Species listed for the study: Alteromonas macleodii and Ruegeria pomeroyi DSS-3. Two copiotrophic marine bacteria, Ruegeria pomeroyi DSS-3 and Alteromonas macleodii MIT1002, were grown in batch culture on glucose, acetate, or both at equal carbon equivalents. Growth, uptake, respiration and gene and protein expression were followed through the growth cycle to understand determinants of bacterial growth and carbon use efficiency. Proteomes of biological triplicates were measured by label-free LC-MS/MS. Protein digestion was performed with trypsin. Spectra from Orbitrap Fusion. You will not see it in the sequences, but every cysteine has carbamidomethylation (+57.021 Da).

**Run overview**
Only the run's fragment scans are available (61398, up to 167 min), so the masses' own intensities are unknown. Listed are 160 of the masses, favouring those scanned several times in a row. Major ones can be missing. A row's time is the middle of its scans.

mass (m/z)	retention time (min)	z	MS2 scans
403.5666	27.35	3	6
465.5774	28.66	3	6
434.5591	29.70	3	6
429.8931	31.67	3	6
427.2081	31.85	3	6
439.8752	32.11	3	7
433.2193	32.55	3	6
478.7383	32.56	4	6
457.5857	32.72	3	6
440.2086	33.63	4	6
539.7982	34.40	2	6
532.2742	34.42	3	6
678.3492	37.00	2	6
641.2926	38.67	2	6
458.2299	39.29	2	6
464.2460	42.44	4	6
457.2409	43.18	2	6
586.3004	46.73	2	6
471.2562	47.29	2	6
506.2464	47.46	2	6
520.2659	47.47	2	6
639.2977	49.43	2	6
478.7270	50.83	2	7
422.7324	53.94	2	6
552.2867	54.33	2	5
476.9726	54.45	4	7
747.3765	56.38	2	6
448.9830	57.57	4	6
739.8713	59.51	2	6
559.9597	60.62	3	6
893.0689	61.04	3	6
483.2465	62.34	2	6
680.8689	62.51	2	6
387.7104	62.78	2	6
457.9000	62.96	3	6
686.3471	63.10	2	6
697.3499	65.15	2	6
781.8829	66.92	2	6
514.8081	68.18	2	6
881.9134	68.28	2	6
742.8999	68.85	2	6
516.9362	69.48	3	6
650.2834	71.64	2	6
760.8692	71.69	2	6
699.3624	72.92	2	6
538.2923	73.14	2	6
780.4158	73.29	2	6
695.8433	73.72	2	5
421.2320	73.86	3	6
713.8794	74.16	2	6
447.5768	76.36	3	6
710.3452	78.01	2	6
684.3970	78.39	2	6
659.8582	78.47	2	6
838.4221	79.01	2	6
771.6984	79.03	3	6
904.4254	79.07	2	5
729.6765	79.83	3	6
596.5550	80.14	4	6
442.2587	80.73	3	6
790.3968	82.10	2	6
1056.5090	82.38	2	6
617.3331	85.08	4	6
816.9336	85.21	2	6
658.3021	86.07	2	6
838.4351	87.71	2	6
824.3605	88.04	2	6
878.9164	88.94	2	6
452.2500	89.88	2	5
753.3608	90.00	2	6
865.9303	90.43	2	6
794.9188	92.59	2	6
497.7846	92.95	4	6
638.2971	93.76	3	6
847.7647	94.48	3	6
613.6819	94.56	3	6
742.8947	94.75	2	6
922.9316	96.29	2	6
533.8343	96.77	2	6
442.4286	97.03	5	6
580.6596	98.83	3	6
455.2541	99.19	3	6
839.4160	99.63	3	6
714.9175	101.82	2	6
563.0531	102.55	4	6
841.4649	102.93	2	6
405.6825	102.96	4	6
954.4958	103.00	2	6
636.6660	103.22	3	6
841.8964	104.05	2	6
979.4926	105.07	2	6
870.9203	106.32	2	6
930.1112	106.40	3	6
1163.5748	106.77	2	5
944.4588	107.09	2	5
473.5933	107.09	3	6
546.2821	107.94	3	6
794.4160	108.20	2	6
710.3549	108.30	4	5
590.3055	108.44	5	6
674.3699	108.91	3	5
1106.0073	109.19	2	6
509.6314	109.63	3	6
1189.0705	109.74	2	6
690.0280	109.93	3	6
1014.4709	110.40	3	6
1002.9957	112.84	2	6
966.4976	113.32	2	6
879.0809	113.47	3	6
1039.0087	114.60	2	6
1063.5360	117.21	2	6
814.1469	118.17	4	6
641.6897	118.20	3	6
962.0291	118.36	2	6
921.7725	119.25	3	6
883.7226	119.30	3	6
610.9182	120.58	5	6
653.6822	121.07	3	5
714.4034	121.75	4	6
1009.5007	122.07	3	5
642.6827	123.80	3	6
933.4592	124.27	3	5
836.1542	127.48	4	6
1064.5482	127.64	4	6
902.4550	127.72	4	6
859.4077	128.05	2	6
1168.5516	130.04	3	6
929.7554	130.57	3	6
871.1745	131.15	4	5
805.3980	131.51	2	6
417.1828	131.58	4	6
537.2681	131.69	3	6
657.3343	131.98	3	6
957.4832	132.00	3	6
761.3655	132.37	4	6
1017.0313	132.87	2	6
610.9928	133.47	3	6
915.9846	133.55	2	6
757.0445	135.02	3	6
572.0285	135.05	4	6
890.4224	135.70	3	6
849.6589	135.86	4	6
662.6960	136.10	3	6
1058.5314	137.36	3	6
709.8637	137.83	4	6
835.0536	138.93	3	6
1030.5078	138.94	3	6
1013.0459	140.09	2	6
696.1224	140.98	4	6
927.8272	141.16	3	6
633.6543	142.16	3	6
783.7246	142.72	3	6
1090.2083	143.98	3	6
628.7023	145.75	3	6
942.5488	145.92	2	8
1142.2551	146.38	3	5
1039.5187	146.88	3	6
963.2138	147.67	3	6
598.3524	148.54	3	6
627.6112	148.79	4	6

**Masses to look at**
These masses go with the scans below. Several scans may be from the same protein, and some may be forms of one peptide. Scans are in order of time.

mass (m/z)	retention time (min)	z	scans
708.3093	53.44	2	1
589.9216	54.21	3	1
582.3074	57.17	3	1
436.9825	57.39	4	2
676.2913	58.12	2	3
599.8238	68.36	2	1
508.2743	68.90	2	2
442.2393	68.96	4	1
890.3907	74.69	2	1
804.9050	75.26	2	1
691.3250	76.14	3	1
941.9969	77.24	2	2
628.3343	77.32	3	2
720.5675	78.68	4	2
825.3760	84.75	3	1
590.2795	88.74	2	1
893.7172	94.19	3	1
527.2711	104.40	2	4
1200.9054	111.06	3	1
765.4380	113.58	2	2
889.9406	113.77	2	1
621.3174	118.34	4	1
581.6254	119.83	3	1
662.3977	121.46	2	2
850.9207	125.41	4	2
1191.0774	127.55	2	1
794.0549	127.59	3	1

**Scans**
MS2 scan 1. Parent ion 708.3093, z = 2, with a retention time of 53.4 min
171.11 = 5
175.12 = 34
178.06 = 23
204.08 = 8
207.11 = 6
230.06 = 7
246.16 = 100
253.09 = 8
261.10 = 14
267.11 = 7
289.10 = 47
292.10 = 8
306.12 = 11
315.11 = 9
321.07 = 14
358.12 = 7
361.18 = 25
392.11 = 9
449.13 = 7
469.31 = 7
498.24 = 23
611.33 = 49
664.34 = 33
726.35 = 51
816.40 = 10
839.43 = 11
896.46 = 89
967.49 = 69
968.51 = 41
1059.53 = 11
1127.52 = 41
Peak labels: 246.16 -> y2, 896.46 -> y8, 967.49 -> y9, 726.35 -> y6, 611.33 -> y5, 289.10 -> b3, 1127.52 -> y10, 175.12 -> y1, 361.18 -> y3, 498.24 -> y4, 261.10 -> a3, 321.07 -> int CC, 839.43 -> y7, 392.11 -> int ACC, 253.09 -> int HD, 449.13 -> b4, 171.11 -> int GI
Best hit: GACCAGIDIHDAR
Posterior probability: 0.99

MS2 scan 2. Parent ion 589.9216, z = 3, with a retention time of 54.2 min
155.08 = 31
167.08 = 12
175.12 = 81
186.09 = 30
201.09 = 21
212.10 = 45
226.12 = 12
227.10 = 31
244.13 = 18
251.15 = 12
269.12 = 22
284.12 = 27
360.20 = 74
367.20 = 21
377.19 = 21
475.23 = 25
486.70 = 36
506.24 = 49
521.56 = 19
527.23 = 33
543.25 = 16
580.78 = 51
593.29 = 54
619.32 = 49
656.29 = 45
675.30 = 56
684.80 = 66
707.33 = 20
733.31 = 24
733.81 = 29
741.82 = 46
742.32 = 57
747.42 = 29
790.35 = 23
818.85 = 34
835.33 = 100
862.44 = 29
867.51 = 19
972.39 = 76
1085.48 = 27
Peak labels: 835.33 -> y7, 175.12 -> y1, 972.39 -> y8, 360.20 -> y3, 684.80 -> y12++, 742.32 -> y13++ isotope, 675.30 -> y6, 741.82 -> y13++, 656.29 -> y11++, 212.10 -> int PN, 486.70 -> y8++, 818.85 -> y15++, 527.23 -> y14+++, 227.10 -> int PE, 155.08 -> int GP, 733.81 -> y13-NH3++ isotope, 1085.48 -> y9, 284.12 -> int GPE, 475.23 -> y4, 733.31 -> y13-NH3++, 790.35 -> y14++, 269.12 -> int GPN, 201.09 -> int AE, 543.25 -> y9++, 251.15 -> int LH
Best hit: MGPNGPELHCAEDANR
Posterior probability: 0.99
Likely also present: GGAEDKIEAMR, 2+, precursor 588.79. Ions: 186.09 -> b3, 377.19 -> y3, 506.24 -> y4, 619.32 -> y5, 747.42 -> y6, 862.44 -> y7

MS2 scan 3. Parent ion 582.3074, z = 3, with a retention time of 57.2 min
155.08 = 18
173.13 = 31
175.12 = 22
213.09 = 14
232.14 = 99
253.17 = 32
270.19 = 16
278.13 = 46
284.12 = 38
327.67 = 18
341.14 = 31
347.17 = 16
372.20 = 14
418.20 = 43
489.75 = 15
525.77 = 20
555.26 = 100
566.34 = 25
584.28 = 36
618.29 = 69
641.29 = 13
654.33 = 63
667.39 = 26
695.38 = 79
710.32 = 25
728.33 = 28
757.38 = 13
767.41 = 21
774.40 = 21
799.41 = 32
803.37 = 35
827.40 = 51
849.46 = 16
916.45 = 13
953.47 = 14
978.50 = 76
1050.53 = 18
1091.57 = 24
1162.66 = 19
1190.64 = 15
Peak labels: 555.26 -> y5, 232.14 -> y2, 695.38 -> b7, 978.50 -> b10, 654.33 -> y6, 278.13 -> y5++, 418.20 -> y4, 284.12 -> int EPG, 253.17 -> b2-NH3, 667.39 -> a7, 566.34 -> b6, 1091.57 -> b11, 175.12 -> y1, 767.41 -> y7, 525.77 -> y10++, 1162.66 -> a12, 1050.53 -> y10, 327.67 -> y6++, 155.08 -> int PG, 849.46 -> b9, 347.17 -> y3, 270.19 -> b2, 1190.64 -> b12, 489.75 -> b10++, 953.47 -> y9, 757.38 -> b15++
Best hit: LRPGAAEPGEIVHADGR
Posterior probability: 0.99

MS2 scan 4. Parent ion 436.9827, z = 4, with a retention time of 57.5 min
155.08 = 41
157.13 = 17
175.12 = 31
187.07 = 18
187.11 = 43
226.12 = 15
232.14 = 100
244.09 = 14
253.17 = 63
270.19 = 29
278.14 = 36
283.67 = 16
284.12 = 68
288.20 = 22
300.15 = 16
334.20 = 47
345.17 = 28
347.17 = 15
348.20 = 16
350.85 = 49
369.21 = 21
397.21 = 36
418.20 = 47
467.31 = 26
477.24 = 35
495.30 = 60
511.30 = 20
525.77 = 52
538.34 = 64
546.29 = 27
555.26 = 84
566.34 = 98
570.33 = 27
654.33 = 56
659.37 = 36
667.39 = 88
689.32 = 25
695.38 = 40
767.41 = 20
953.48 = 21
The same neutral mass as scan 3, in a different charge state and at about the same time. The peaks in common include scan 3's y3, y4, y5, y5++, y6, y7, y9 and y10++.
Peak labels: 232.14 -> y2, 566.34 -> b6, 667.39 -> a7, 555.26 -> y5, 284.12 -> int EPG, 538.34 -> a6, 253.17 -> b2-NH3, 495.30 -> b5, 654.33 -> y6, 525.77 -> y10++, 350.85 -> y10+++, 418.20 -> y4, 155.08 -> int PG, 695.38 -> b7, 278.14 -> y5++, 397.21 -> int PGEI, 477.24 -> y9++, 175.12 -> y1, 270.19 -> b2, 467.31 -> a5, 953.48 -> y9, 767.41 -> y7, 187.07 -> int GE, 283.67 -> b6++, 348.20 -> b7++, 300.15 -> int GEI, 226.12 -> int PGA, 347.17 -> y3, 244.09 -> int ADG
Best hit: LRPGAAEPGEIVHADGR
Posterior probability: 0.99

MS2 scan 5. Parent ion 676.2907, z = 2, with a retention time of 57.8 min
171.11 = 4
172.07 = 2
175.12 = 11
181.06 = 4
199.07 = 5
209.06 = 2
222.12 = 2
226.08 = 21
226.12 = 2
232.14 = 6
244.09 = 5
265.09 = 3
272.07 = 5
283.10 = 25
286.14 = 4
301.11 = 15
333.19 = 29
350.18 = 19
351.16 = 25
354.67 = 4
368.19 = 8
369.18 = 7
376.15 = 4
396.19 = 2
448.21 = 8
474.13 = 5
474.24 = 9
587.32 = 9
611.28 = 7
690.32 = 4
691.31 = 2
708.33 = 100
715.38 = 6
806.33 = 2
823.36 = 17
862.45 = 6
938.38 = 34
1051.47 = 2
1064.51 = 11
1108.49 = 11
Peak labels: 708.33 -> y6, 938.38 -> y8, 333.19 -> y3, 283.10 -> b3-H2O, 226.08 -> b2-H2O, 823.36 -> y7, 301.11 -> b3, 1108.49 -> y10, 175.12 -> y1, 448.21 -> y4, 611.28 -> y5, 232.14 -> y2, 244.09 -> b2, 354.67 -> y6++, 171.11 -> int GI, 376.15 -> int DPY, 286.14 -> int GID, 690.32 -> y6-H2O, 396.19 -> b4-H2O, 172.07 -> int NG, 806.33 -> y7-NH3, 691.31 -> y6-NH3, 1051.47 -> y9
Best hit: ENGIDDPYDTGR
Posterior probability: 0.99

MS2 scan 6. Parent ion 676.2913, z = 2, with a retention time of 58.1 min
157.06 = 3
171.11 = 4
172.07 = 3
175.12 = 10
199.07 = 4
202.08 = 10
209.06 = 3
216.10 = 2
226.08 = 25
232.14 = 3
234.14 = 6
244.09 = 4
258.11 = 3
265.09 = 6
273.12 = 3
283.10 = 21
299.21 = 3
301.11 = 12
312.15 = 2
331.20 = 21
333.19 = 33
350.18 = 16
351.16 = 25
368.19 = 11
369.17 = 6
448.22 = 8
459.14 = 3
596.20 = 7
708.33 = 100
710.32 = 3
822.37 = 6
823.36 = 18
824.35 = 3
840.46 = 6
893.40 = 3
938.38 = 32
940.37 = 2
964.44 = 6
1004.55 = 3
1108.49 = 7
Same precursor as scan 5 and at about the same time. Shared peaks include that scan's y1, y2, y3, y4, y6, y7, y8 and y10.
Peak labels: 708.33 -> y6, 333.19 -> y3, 938.38 -> y8, 226.08 -> b2-H2O, 283.10 -> b3-H2O, 823.36 -> y7, 301.11 -> b3, 175.12 -> y1, 448.22 -> y4, 1108.49 -> y10, 244.09 -> b2, 171.11 -> int GI, 172.07 -> int NG, 232.14 -> y2, 273.12 -> a3, 216.10 -> a2
Best hit: ENGIDDPYDTGR
Posterior probability: 0.99

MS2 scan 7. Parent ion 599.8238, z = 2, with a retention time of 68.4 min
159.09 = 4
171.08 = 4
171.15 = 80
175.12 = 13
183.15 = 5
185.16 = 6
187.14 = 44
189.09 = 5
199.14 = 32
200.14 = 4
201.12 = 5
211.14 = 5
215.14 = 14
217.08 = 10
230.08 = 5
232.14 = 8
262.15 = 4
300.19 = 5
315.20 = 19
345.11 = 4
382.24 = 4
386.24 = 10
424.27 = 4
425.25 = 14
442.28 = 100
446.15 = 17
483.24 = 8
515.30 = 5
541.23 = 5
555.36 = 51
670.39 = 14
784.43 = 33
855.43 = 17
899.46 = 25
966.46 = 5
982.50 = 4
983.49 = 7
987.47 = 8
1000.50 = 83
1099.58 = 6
Peak labels: 442.28 -> y4, 1000.50 -> y9, 171.15 -> a2, 555.36 -> y5, 784.43 -> y7, 199.14 -> b2, 899.46 -> y8, 446.15 -> int TDND, 670.39 -> y6, 425.25 -> y4-NH3, 175.12 -> y1, 217.08 -> int TD, 232.14 -> y2, 983.49 -> y9-NH3, 1099.58 -> y10, 230.08 -> int DN, 201.12 -> int VT, 183.15 -> int IP-CO, 211.14 -> int IP, 300.19 -> b3, 189.09 -> int TD-CO, 982.50 -> y9-H2O, 345.11 -> int DND, 424.27 -> y4-H2O
Best hit: VVTDNDIPLGR
Posterior probability: 0.99

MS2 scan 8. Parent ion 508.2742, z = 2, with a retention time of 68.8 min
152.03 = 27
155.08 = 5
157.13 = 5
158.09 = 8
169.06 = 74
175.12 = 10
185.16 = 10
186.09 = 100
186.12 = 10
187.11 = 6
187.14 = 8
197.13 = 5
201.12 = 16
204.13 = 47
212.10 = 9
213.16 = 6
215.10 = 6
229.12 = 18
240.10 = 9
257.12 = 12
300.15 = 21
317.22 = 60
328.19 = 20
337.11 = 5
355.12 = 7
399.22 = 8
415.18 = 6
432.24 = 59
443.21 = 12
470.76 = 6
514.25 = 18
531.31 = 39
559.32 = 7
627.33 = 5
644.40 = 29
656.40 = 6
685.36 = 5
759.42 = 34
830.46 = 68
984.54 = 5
Peak labels: 186.09 -> b2, 169.06 -> b2-NH3, 830.46 -> y8, 317.22 -> y3, 432.24 -> y4, 204.13 -> y2, 531.31 -> y5, 759.42 -> y7, 644.40 -> y6, 300.15 -> int ADL, 328.19 -> int DLV, 229.12 -> int DL, 201.12 -> int DL-CO, 257.12 -> b3, 443.21 -> int DLVD, 185.16 -> int LV-CO, 186.12 -> y2-H2O, 240.10 -> b3-NH3, 399.22 -> int ADLV, 158.09 -> a2, 355.12 -> b4-NH3, 187.11 -> y2-NH3, 215.10 -> int VD, 470.76 -> y9-H2O++, 213.16 -> int LV
Best hit: GQADLVDLGK
Posterior probability: 0.99

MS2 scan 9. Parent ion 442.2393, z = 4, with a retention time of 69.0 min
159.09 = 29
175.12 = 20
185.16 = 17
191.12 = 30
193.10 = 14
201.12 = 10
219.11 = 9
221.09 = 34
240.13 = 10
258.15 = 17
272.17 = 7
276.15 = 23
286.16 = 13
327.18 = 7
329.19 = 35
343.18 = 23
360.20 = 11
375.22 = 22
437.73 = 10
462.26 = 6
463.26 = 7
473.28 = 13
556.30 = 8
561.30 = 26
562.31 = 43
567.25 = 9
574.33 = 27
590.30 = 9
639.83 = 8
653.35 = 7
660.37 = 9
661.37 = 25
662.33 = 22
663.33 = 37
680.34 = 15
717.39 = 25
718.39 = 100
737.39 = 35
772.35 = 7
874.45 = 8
Peak labels: 737.39 -> y6, 574.33 -> y5, 343.18 -> y3-NH3, 662.33 -> b7-H2O, 175.12 -> y1, 258.15 -> int LGS, 185.16 -> a2, 680.34 -> b7, 473.28 -> y4, 360.20 -> y3, 437.73 -> y7++, 240.13 -> int LGS-H2O, 874.45 -> y7, 556.30 -> y15+++
Best hit: VLGSHEGVIHYTIGQR
Posterior probability: 0.99

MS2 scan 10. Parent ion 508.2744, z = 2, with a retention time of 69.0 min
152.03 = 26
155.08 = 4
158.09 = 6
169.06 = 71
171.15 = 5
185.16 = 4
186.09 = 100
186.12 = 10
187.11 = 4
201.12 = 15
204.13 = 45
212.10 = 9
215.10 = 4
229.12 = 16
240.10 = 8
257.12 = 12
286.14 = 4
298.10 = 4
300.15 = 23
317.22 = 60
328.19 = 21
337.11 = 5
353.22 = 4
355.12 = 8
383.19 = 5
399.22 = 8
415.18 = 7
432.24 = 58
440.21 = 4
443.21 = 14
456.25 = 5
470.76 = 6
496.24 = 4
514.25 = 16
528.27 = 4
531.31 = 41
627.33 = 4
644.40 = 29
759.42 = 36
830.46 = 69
The same precursor as scan 8 and at about the same time. Shared peaks include scan 8's b3, y2, y3, y4, y5, y6, y7 and y8.
Peak labels: 186.09 -> b2, 169.06 -> b2-NH3, 830.46 -> y8, 317.22 -> y3, 432.24 -> y4, 204.13 -> y2, 531.31 -> y5, 759.42 -> y7, 644.40 -> y6, 300.15 -> int ADL, 328.19 -> int DLV, 229.12 -> int DL, 201.12 -> int DL-CO, 443.21 -> int DLVD, 257.12 -> b3, 186.12 -> y2-H2O, 240.10 -> b3-NH3, 399.22 -> int ADLV, 355.12 -> b4-NH3, 158.09 -> a2, 470.76 -> y9-H2O++, 215.10 -> int VD, 187.11 -> y2-NH3, 286.14 -> int DLG
Best hit: GQADLVDLGK
Posterior probability: 0.99

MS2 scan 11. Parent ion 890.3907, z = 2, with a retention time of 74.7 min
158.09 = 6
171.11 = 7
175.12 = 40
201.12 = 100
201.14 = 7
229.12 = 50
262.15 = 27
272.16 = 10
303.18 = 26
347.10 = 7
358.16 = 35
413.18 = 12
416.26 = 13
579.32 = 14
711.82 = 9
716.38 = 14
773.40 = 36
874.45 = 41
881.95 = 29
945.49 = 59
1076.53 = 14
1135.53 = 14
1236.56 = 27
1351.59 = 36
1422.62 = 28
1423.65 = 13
Peak labels: 201.12 -> a2, 945.49 -> y8, 229.12 -> b2, 874.45 -> y7, 175.12 -> y1, 773.40 -> y6, 1351.59 -> y11, 358.16 -> b3, 1422.62 -> y12, 1236.56 -> y10, 303.18 -> y2, 1076.53 -> y9, 579.32 -> y4, 716.38 -> y5, 416.26 -> y3, 711.82 -> y12++, 347.10 -> int ADC, 158.09 -> y1-NH3
Best hit: DLEADCMATGHYIQR
Posterior probability: 0.99

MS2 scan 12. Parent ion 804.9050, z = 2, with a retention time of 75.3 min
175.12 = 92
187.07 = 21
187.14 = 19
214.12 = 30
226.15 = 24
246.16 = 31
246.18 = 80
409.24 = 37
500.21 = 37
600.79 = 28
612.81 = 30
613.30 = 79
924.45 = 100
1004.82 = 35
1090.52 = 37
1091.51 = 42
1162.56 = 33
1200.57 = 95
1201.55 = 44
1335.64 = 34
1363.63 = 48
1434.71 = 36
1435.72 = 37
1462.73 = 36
Peak labels: 924.45 -> b9, 1200.57 -> b11, 246.18 -> y2, 1363.63 -> b12, 1435.72 -> y12-H2O isotope, 409.24 -> y3, 1434.71 -> y12-H2O, 1335.64 -> a12, 612.81 -> y10++, 600.79 -> b11++
Best hit: VGIDNRPGDFEYVK
Posterior probability: 0.90

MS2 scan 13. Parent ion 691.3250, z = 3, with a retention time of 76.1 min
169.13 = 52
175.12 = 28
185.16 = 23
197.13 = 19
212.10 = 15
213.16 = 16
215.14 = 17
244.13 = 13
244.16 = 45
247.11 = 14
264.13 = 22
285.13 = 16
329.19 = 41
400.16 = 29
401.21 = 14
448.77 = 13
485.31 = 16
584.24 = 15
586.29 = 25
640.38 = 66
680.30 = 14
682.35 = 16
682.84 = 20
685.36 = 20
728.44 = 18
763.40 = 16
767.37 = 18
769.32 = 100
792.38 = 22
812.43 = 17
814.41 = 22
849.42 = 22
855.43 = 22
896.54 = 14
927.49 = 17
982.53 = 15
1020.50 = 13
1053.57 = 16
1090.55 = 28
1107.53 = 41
Peak labels: 769.32 -> b7, 244.16 -> y2, 1107.53 -> y11, 400.16 -> b3, 285.13 -> b2, 485.31 -> y5, 763.40 -> y7, 584.24 -> b5, 244.13 -> int VSG, 1020.50 -> y10
Best hit: HFDPSGQPVSGAEYDAGLPK
Posterior probability: 0.90
Likely also present: QTVAGLGDPTIPGR, 2+, precursor 691.37. Ions: 175.12 -> y1, 329.19 -> y3, 640.38 -> y6, 812.43 -> y8, 982.53 -> y10, 1053.57 -> y11

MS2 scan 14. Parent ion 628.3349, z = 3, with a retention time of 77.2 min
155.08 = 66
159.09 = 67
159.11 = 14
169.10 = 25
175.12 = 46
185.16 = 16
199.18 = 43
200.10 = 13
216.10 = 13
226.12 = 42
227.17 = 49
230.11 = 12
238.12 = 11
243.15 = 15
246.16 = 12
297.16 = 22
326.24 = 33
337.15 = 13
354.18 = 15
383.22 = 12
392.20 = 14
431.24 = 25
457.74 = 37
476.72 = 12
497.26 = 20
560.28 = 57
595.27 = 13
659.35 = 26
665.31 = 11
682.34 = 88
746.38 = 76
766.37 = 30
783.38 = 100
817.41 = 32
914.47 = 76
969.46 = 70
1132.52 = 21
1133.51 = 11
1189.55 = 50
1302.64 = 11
Peak labels: 746.38 -> y6, 914.47 -> y8, 560.28 -> y4, 227.17 -> b2, 175.12 -> y1, 199.18 -> a2, 457.74 -> y8++, 326.24 -> b3, 817.41 -> y7, 659.35 -> y5, 431.24 -> y3
Best hit: LIVIQGDTEPASVEQQR
Posterior probability: 0.99
Likely also present: GPAQAGTLGYWTGQNHAR, 3+, precursor 628.97. Ions: 155.08 -> b2, 226.12 -> b3, 246.16 -> y2, 354.18 -> b4, 383.22 -> y3, 497.26 -> y4, 682.34 -> y6, 783.38 -> y7, 969.46 -> y8, 1132.52 -> y9, 1189.55 -> y10, 1302.64 -> y11

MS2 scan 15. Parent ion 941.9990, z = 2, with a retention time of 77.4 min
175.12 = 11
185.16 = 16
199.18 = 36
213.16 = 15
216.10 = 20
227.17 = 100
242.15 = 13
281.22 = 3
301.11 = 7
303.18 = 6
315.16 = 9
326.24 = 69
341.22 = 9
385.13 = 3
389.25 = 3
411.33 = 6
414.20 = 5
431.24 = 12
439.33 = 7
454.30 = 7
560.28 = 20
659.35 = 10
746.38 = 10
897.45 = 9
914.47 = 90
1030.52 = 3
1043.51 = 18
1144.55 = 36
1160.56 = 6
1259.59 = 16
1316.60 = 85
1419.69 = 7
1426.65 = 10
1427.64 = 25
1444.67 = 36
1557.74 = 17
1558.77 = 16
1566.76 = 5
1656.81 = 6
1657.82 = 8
Same neutral mass as scan 14, in a different charge state and at about the same time. The peaks in common include that scan's b2, b3, y1, y3, y4, y5, y6 and y8.
Peak labels: 227.17 -> b2, 914.47 -> y8, 1316.60 -> y12, 326.24 -> b3, 1444.67 -> y13, 1144.55 -> y10, 199.18 -> a2, 1427.64 -> y13-NH3, 560.28 -> y4, 1043.51 -> y9, 1557.74 -> y14, 1259.59 -> y11, 185.16 -> int IV-CO, 213.16 -> int IV, 242.15 -> int IQ, 431.24 -> y3, 175.12 -> y1, 746.38 -> y6, 659.35 -> y5, 1426.65 -> y13-H2O, 897.45 -> y8-NH3, 341.22 -> int VIQ, 1657.82 -> y15 isotope, 439.33 -> b4, 454.30 -> int IVIQ, 301.11 -> int QGD, 303.18 -> y2, 411.33 -> a4, 1656.81 -> y15, 414.20 -> int IQGD
Best hit: LIVIQGDTEPASVEQQR
Posterior probability: 0.99

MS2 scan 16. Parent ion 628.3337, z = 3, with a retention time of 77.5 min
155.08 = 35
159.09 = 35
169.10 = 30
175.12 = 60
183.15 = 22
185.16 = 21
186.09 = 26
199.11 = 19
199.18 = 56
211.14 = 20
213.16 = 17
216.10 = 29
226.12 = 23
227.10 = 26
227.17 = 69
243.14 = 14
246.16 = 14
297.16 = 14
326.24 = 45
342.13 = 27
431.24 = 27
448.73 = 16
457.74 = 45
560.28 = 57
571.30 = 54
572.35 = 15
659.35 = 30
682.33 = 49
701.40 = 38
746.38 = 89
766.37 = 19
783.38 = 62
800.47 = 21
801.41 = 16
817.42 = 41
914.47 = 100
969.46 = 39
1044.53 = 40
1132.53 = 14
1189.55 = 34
Same precursor as scan 14 and at about the same time. The peaks in common include that scan's y1, y3, y4, y5, y6, y7, y8 and y8++.
Peak labels: 914.47 -> y8, 746.38 -> y6, 227.17 -> b2, 175.12 -> y1, 560.28 -> y4, 199.18 -> a2, 457.74 -> y8++, 326.24 -> b3, 817.42 -> y7, 169.10 -> int PA, 659.35 -> y5, 431.24 -> y3, 227.10 -> int EP, 186.09 -> int QG, 185.16 -> int IV-CO, 199.11 -> int EP-CO, 213.16 -> int IV, 448.73 -> y8-H2O++
Best hit: LIVIQGDTEPASVEQQR
Posterior probability: 0.99
Likely also present: GPAQAGTLGYWTGQNHAR, 3+, precursor 628.97. Ions: 155.08 -> b2, 226.12 -> b3, 246.16 -> y2, 682.33 -> y6, 783.38 -> y7, 969.46 -> y8, 1189.55 -> y10

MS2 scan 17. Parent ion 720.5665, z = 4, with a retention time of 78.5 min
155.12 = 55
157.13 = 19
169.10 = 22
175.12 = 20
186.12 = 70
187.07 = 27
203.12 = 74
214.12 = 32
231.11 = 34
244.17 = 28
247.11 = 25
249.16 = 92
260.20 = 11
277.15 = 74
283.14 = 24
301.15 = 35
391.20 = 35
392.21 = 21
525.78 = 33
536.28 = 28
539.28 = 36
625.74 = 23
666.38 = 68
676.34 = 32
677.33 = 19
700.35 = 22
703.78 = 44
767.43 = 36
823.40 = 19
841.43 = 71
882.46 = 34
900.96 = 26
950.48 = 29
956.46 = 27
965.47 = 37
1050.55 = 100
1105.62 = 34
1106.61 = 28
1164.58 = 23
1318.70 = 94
Peak labels: 186.12 -> b2, 539.28 -> y5, 301.15 -> b3, 676.34 -> y6, 283.14 -> b3-H2O, 169.10 -> b2-NH3, 392.21 -> y4, 823.40 -> y7
Best hit: GKDALDGGEGDDHM[Oxidation]LGGAGADTFHFSTGK
Posterior probability: 0.60
Close rivals: none of these - 0.40
Likely also present: YLNPADTPPDLPK, 2+, precursor 720.87. Ions: 244.17 -> y2, 277.15 -> b2, 391.20 -> b3, 666.38 -> y6, 1050.55 -> y10, 1164.58 -> y11

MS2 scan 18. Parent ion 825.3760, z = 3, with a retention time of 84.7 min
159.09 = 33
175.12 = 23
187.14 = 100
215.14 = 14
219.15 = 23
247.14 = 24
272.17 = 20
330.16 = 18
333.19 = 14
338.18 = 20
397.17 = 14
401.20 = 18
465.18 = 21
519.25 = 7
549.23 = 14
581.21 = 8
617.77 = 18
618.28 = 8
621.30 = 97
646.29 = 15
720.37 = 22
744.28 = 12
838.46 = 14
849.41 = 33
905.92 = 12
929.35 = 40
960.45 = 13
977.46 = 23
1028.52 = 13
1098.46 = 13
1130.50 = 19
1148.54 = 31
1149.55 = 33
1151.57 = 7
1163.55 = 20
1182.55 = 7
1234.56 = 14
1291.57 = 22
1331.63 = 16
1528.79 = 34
Peak labels: 187.14 -> a2, 621.30 -> y5, 159.09 -> W immonium, 849.41 -> y7, 977.46 -> y8, 175.12 -> y1, 720.37 -> y6, 338.18 -> y2, 1163.55 -> y9, 1130.50 -> y19++, 1331.63 -> y11, 215.14 -> b2, 960.45 -> y8-NH3, 744.28 -> int PCGEHY, 581.21 -> int PCGEH
Best hit: TIPCGEHYGQPAWQEVPGEYR
Posterior probability: 0.90

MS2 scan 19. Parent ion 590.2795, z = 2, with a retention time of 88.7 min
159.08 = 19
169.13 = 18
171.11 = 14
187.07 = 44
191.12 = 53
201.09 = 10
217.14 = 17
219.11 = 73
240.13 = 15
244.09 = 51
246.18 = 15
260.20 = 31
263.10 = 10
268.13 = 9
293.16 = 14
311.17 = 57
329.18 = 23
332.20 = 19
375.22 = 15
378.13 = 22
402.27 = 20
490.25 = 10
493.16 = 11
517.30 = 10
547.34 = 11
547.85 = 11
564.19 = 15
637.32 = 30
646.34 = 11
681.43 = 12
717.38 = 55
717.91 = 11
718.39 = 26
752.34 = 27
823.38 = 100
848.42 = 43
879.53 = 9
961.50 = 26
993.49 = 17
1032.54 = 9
Peak labels: 823.38 -> y7, 244.09 -> b3, 187.07 -> b2, 260.20 -> y2, 637.32 -> y5, 752.34 -> y6, 378.13 -> int DFD, 159.08 -> a2, 993.49 -> y9, 375.22 -> y3, 493.16 -> int DFDD, 490.25 -> y4
Best hit: ADGIADFDDLK
Posterior probability: 0.99
Likely also present: FALMAEDGVVK, 2+, precursor 590.31. Ions: 219.11 -> b2, 246.18 -> y2, 332.20 -> b3, 402.27 -> y4, 517.30 -> y5, 646.34 -> y6, 717.38 -> y7, 848.42 -> y8, 961.50 -> y9, 1032.54 -> y10

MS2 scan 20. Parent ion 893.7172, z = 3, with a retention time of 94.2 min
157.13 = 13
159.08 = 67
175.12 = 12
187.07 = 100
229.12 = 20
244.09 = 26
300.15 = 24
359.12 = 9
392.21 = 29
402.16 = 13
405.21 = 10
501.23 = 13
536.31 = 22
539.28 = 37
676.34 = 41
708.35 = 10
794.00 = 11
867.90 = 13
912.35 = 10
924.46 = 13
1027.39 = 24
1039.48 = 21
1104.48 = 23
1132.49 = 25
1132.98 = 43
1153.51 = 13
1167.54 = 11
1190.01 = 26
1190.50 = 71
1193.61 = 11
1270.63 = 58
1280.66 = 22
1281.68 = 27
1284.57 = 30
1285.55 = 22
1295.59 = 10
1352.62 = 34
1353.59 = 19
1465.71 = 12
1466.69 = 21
Peak labels: 187.07 -> b2, 1190.50 -> y24++ isotope, 159.08 -> a2, 676.34 -> y6, 539.28 -> y5, 1352.62 -> y14, 392.21 -> y4, 244.09 -> int GGE, 1190.01 -> y24++, 1132.49 -> y23++, 300.15 -> b3, 1039.48 -> y9, 229.12 -> int LD, 924.46 -> y8, 1465.71 -> y15, 1167.54 -> y11, 1295.59 -> y13, 359.12 -> int DGGE
Best hit: DALDGGEGDDHMLGGAGADTFHFSTGK with an M+1 precursor
Posterior probability: 0.90

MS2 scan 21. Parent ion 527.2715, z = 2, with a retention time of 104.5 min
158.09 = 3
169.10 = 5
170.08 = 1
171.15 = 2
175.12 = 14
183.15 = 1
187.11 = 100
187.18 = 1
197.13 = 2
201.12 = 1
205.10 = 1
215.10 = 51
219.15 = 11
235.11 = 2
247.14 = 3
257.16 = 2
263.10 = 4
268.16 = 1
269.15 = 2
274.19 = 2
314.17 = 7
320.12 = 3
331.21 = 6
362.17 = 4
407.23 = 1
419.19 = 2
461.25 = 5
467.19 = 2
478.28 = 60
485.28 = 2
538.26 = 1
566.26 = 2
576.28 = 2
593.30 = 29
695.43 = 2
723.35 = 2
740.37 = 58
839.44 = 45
Peak labels: 187.11 -> a2, 478.28 -> y4, 740.37 -> y6, 215.10 -> b2, 839.44 -> y7, 593.30 -> y5, 175.12 -> y1, 219.15 -> int VF-CO, 331.21 -> y3, 461.25 -> y4-NH3, 362.17 -> int VFD, 263.10 -> int FD, 158.09 -> y1-NH3, 247.14 -> int VF, 320.12 -> int DFG, 257.16 -> y2-NH3, 235.11 -> int FD-CO, 419.19 -> int DFGV, 274.19 -> y2, 205.10 -> int FG
Best hit: DVVFDFGVR
Posterior probability: 0.99

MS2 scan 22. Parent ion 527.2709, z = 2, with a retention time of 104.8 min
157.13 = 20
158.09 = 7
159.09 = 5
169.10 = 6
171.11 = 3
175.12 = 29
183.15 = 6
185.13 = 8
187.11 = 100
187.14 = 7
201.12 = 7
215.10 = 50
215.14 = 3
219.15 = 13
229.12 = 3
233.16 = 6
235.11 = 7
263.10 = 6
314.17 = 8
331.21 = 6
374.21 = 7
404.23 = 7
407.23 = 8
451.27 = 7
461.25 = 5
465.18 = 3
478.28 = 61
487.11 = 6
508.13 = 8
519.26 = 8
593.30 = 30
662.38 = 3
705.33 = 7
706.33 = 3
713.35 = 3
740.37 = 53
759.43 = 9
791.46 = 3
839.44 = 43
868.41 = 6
Same precursor as scan 21 and at about the same time. Shared peaks include that scan's b2, y1, y3, y4, y5, y6 and y7.
Peak labels: 187.11 -> a2, 478.28 -> y4, 740.37 -> y6, 215.10 -> b2, 839.44 -> y7, 593.30 -> y5, 175.12 -> y1, 158.09 -> y1-NH3, 235.11 -> int FD-CO, 331.21 -> y3, 263.10 -> int FD
Best hit: DVVFDFGVR
Posterior probability: 0.99

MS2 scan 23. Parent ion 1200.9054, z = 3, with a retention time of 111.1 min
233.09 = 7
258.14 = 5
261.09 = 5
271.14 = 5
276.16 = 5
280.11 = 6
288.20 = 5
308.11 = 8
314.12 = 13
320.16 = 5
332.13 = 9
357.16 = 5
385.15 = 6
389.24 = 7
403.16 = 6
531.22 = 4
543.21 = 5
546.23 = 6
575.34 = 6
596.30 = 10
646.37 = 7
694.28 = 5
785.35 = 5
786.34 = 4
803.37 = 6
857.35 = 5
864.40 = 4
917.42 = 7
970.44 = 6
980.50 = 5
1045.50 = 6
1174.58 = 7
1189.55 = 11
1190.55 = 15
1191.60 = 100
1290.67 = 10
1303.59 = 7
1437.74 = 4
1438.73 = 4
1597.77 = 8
Peak labels: 1191.60 -> y11, 314.12 -> b3-H2O, 1290.67 -> y12, 596.30 -> y11++, 332.13 -> b3, 308.11 -> int CF, 1597.77 -> y14, 389.24 -> y3, 233.09 -> a2, 917.42 -> b9-H2O, 1174.58 -> y11-NH3, 646.37 -> y6, 575.34 -> y5, 280.11 -> int CF-CO, 403.16 -> b4, 385.15 -> b4-H2O, 546.23 -> int PNGNY, 261.09 -> b2, 276.16 -> y2, 271.14 -> int AAQ, 694.28 -> b6, 980.50 -> y9, 258.14 -> y2-H2O, 864.40 -> b8, 1438.73 -> y13 isotope, 531.22 -> b5, 1437.74 -> y13
Best hit: EMAAQYGLAVADKPDSQDICFVPNGNYASVIEK
Posterior probability: 0.90

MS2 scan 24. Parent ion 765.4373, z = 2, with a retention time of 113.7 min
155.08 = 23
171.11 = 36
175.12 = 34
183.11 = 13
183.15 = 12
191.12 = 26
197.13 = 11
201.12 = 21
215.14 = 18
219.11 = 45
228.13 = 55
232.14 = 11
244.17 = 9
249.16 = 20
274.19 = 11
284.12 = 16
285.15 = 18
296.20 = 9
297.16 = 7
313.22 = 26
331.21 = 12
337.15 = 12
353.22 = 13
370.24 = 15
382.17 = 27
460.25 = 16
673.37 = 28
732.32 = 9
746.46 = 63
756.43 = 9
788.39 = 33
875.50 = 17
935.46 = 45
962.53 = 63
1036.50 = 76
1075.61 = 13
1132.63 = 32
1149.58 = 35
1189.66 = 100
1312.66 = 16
Peak labels: 1189.66 -> y11, 746.46 -> y6, 962.53 -> y8, 228.13 -> b3, 171.11 -> b2, 175.12 -> y1, 1132.63 -> y10, 201.12 -> int LS, 285.15 -> int GIGG, 875.50 -> y7, 183.11 -> int LS-H2O, 1075.61 -> y9, 274.19 -> y2, 756.43 -> parent-H2O++
Best hit: GLGIGGLSEPLYVVR
Posterior probability: 0.99

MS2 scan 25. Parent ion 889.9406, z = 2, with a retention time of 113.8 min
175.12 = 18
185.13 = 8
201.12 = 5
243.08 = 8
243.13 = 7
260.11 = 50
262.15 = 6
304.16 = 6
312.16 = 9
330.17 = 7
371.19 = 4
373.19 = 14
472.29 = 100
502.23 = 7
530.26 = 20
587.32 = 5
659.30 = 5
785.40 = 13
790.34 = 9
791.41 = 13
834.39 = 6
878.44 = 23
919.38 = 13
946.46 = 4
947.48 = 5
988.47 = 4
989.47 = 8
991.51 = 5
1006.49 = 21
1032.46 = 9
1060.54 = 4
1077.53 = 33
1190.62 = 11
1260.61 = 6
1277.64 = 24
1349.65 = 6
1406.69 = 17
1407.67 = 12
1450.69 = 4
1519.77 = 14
Peak labels: 472.29 -> y4, 260.11 -> b2, 1077.53 -> y10, 1277.64 -> y12, 878.44 -> y8, 1006.49 -> y9, 530.26 -> y10-H2O++, 175.12 -> y1, 1406.69 -> y13, 1519.77 -> y14, 373.19 -> b3, 791.41 -> y7, 1190.62 -> y11, 312.16 -> int LES-H2O, 243.08 -> b2-NH3, 185.13 -> int LA, 989.47 -> y9-NH3, 330.17 -> int LES, 243.13 -> int LE, 502.23 -> b4, 1260.61 -> y12-NH3, 262.15 -> y2, 201.12 -> int SL, 587.32 -> y5, 371.19 -> int QLE, 988.47 -> b9
Best hit: MQLESLAQSGFDPLSR
Posterior probability: 0.99
Likely also present: DGYEVTEGGATLSGADLLEMEPEER, 3+, precursor 890.06. Ions: 304.16 -> y2, 659.30 -> y5, 790.34 -> y6, 919.38 -> y7, 1032.46 -> y8

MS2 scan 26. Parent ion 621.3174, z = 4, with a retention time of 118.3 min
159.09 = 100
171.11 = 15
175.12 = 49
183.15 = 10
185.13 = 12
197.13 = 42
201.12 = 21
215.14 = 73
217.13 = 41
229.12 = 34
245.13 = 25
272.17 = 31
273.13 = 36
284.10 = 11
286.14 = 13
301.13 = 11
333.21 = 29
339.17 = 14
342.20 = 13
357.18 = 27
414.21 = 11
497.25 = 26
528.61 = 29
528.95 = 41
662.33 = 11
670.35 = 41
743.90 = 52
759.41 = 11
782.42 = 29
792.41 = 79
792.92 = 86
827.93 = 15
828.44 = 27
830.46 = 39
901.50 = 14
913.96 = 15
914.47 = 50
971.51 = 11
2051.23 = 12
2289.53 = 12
Peak labels: 159.09 -> W immonium, 792.92 -> y13++ isotope, 792.41 -> y13++, 215.14 -> a2, 743.90 -> y12++, 670.35 -> y11++, 528.95 -> y13+++ isotope, 333.21 -> y3, 528.61 -> y13+++, 357.18 -> b3, 827.93 -> y14++, 913.96 -> y16++, 339.17 -> b3-H2O, 286.14 -> int LGD, 414.21 -> int INW
Best hit: EINWLGDAPFTSRPEWHLSVK
Posterior probability: 0.90

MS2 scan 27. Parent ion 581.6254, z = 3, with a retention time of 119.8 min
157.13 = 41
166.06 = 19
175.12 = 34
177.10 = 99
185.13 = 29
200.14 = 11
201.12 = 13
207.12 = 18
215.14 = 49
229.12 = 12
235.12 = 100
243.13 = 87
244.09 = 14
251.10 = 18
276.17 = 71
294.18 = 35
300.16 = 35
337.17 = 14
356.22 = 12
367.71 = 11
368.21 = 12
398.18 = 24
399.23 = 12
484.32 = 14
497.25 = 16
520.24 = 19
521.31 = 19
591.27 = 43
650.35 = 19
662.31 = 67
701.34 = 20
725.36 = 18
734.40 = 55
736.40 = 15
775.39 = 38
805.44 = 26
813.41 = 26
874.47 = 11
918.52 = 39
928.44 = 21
Peak labels: 177.10 -> a2, 294.18 -> y2, 813.41 -> y6, 928.44 -> y7, 701.34 -> b6, 650.35 -> y5, 521.31 -> y4
Best hit: GFPHYVLDYENIFK with an M+1 precursor
Posterior probability: 0.90

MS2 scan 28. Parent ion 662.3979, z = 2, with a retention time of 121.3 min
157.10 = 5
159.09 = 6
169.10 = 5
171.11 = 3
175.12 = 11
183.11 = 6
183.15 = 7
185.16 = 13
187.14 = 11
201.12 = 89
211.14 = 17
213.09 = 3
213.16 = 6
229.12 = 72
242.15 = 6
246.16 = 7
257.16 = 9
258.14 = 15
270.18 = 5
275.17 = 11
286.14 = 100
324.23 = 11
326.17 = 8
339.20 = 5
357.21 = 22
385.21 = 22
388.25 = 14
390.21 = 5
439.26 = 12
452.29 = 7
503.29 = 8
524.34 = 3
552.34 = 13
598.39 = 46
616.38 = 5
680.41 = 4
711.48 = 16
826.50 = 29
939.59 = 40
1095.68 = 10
Peak labels: 286.14 -> b3, 201.12 -> a2, 229.12 -> b2, 598.39 -> y5, 939.59 -> y8, 826.50 -> y7, 357.21 -> a4, 385.21 -> b4, 211.14 -> int LP, 711.48 -> y6, 258.14 -> a3, 388.25 -> y3, 185.16 -> int VI-CO, 439.26 -> int IDLP, 275.17 -> y2, 324.23 -> int LPL, 1095.68 -> y10, 257.16 -> y2-H2O, 326.17 -> int DLP, 183.15 -> int LP-CO, 452.29 -> int PLIQ, 242.15 -> int IQ, 213.16 -> int VI, 270.18 -> int LGV, 157.10 -> int GV, 171.11 -> int LG
Best hit: DLGVIDLPLIQK
Posterior probability: 0.99

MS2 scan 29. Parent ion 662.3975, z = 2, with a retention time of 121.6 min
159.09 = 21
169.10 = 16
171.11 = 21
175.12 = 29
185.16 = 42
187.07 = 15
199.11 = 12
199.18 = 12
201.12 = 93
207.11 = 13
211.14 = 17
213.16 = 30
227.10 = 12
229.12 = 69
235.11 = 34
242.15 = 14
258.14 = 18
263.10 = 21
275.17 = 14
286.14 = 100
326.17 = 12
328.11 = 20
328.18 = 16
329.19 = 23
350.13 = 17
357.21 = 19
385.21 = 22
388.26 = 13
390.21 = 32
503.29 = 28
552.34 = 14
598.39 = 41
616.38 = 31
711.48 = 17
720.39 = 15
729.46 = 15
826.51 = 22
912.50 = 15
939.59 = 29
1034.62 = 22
Same precursor as scan 28 and at about the same time. Shared peaks include scan 28's b2, b3, b4, y2, y3, y5, y6 and y8.
Peak labels: 286.14 -> b3, 201.12 -> a2, 229.12 -> b2, 185.16 -> int VI-CO, 598.39 -> y5, 213.16 -> int VI, 939.59 -> y8, 385.21 -> b4, 171.11 -> int LG, 357.21 -> a4, 258.14 -> a3, 711.48 -> y6, 211.14 -> int LP, 328.18 -> int VID, 275.17 -> y2, 242.15 -> int IQ, 388.26 -> y3, 326.17 -> int DLP
Best hit: DLGVIDLPLIQK
Posterior probability: 0.99

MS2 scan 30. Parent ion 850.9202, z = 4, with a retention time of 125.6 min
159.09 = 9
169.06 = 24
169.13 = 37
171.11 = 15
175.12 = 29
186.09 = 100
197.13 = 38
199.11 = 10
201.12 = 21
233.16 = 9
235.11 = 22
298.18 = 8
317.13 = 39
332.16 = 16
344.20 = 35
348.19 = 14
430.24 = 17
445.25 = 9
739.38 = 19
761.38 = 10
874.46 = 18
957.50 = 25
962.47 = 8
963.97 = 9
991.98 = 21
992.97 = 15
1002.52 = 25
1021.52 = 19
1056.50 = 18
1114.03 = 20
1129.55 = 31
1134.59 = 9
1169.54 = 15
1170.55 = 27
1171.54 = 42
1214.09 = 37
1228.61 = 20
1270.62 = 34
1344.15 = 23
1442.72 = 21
Peak labels: nothing assigned
Best hit: unknown

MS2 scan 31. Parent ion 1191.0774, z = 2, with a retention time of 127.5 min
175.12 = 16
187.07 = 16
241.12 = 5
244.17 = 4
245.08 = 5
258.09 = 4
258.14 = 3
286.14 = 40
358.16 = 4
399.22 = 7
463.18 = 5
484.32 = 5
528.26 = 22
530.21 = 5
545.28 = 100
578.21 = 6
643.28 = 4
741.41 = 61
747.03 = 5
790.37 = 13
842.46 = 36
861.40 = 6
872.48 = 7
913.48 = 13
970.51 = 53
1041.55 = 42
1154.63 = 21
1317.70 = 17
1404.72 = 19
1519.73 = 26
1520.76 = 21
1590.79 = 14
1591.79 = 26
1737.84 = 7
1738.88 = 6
Peak labels: 545.28 -> y4, 741.41 -> y6, 970.51 -> y9, 1041.55 -> y10, 286.14 -> b3, 842.46 -> y7, 1519.73 -> y14, 1591.79 -> y15 isotope, 528.26 -> y4-NH3, 1154.63 -> y11, 1404.72 -> y13, 1317.70 -> y12, 175.12 -> y1, 187.07 -> b2, 1590.79 -> y15, 790.37 -> b7, 913.48 -> y8, 1737.84 -> y16, 399.22 -> b4, 861.40 -> b8, 463.18 -> int DEFA, 245.08 -> int DE, 643.28 -> b6, 358.16 -> int IDE, 258.09 -> int PC, 258.14 -> a3
Best hit: DAVIDEFADSYLAGATPVPCIR with an M+1 precursor
Posterior probability: 0.99

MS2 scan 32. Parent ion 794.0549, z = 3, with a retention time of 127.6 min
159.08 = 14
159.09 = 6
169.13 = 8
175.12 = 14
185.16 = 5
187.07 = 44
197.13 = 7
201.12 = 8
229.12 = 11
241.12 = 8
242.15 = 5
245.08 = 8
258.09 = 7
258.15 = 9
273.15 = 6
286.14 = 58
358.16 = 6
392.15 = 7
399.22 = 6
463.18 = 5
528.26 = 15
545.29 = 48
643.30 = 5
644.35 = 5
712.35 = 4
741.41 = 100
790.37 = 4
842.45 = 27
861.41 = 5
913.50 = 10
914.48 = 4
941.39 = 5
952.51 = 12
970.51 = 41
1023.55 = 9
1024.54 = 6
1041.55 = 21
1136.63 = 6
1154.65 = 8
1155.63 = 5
Peak labels: 741.41 -> y6, 286.14 -> b3, 545.29 -> y4, 187.07 -> b2, 970.51 -> y9, 842.45 -> y7, 1041.55 -> y10, 528.26 -> y4-NH3, 159.08 -> a2, 175.12 -> y1, 952.51 -> y9-H2O, 229.12 -> int ID, 913.50 -> y8, 258.15 -> a3, 1023.55 -> y10-H2O, 201.12 -> int ID-CO, 169.13 -> int PV-CO, 245.08 -> int DE, 197.13 -> int PV, 258.09 -> int PC, 392.15 -> int DEF, 273.15 -> y4++, 399.22 -> b4, 1136.63 -> y11-H2O, 358.16 -> int IDE, 643.30 -> b6, 463.18 -> int DEFA, 242.15 -> int LAG, 644.35 -> y5, 790.37 -> b7
Best hit: DAVIDEFADSYLAGATPVPCIR
Posterior probability: 0.99

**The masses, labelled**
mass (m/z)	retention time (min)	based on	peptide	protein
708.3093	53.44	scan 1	GACCAGIDIHDAR	mnmA
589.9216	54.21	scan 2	MGPNGPELHCAEDANR	mnmA
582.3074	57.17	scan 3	LRPGAAEPGEIVHADGR	mnmA
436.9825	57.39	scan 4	LRPGAAEPGEIVHADGR	mnmA
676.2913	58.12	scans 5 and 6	ENGIDDPYDTGR	boxB
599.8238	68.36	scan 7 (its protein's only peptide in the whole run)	VVTDNDIPLGR	DUF2007 domain-containing protein (Q5LXB4) (rests on one peptide)
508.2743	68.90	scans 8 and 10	GQADLVDLGK	PaxA, putative (Q5LX13)
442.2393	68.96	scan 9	VLGSHEGVIHYTIGQR	mnmA
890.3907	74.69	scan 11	DLEADCMATGHYIQR	mnmA
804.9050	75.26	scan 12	VGIDNRPGDFEYVK	boxB
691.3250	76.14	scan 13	HFDPSGQPVSGAEYDAGLPK	boxB
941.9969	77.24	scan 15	LIVIQGDTEPASVEQQR	boxB
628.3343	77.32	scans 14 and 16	LIVIQGDTEPASVEQQR	boxB
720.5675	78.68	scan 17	GKDALDGGEGDDHM[Oxidation]LGGAGADTFHFSTGK (uncertain)	PaxA, putative (Q5LX13), if the peptide is right
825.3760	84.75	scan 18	TIPCGEHYGQPAWQEVPGEYR	boxB
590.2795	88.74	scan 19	ADGIADFDDLK	PaxA, putative (Q5LX13)
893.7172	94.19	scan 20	DALDGGEGDDHMLGGAGADTFHFSTGK with an M+1 precursor	PaxA, putative (Q5LX13)
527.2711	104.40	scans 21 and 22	DVVFDFGVR	PaxA, putative (Q5LX13)
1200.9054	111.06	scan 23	EMAAQYGLAVADKPDSQDICFVPNGNYASVIEK	mnmA
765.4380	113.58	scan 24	GLGIGGLSEPLYVVR	mnmA
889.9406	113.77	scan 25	MQLESLAQSGFDPLSR	boxB
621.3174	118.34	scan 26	EINWLGDAPFTSRPEWHLSVK	mnmA
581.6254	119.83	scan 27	GFPHYVLDYENIFK with an M+1 precursor	mnmA
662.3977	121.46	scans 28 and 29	DLGVIDLPLIQK	boxB
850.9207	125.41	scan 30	unlabelled	-
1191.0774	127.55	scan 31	DAVIDEFADSYLAGATPVPCIR with an M+1 precursor	mnmA
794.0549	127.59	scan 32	DAVIDEFADSYLAGATPVPCIR	mnmA

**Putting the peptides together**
- Scans 1, 2, 3, 4, 9, 11, 23, 24, 26, 27, 31 and 32: 10 peptides of tRNA-specific 2-thiouridylase MnmA (mnmA, Q5LST9). These scans cover residues 59-71, 78-113, 129-143, 145-160, 192-257, 259-273 and 298-318 of its 375 residues.
- Scans 5, 6, 12, 13, 14, 15, 16, 18, 25, 28 and 29: 7 peptides of Benzoyl-CoA oxygenase, B subunit (boxB, Q5LM63). These scans cover residues 91-111, 117-133, 221-236, 269-280, 283-294, 414-433 and 466-479 of its 483 residues.
- Scans 8, 10, 19, 20, 21 and 22: 4 peptides of PaxA, putative (SPO0227, Q5LX13). These scans cover residues 362-418 of its 456 residues. Scan 17 may belong here too.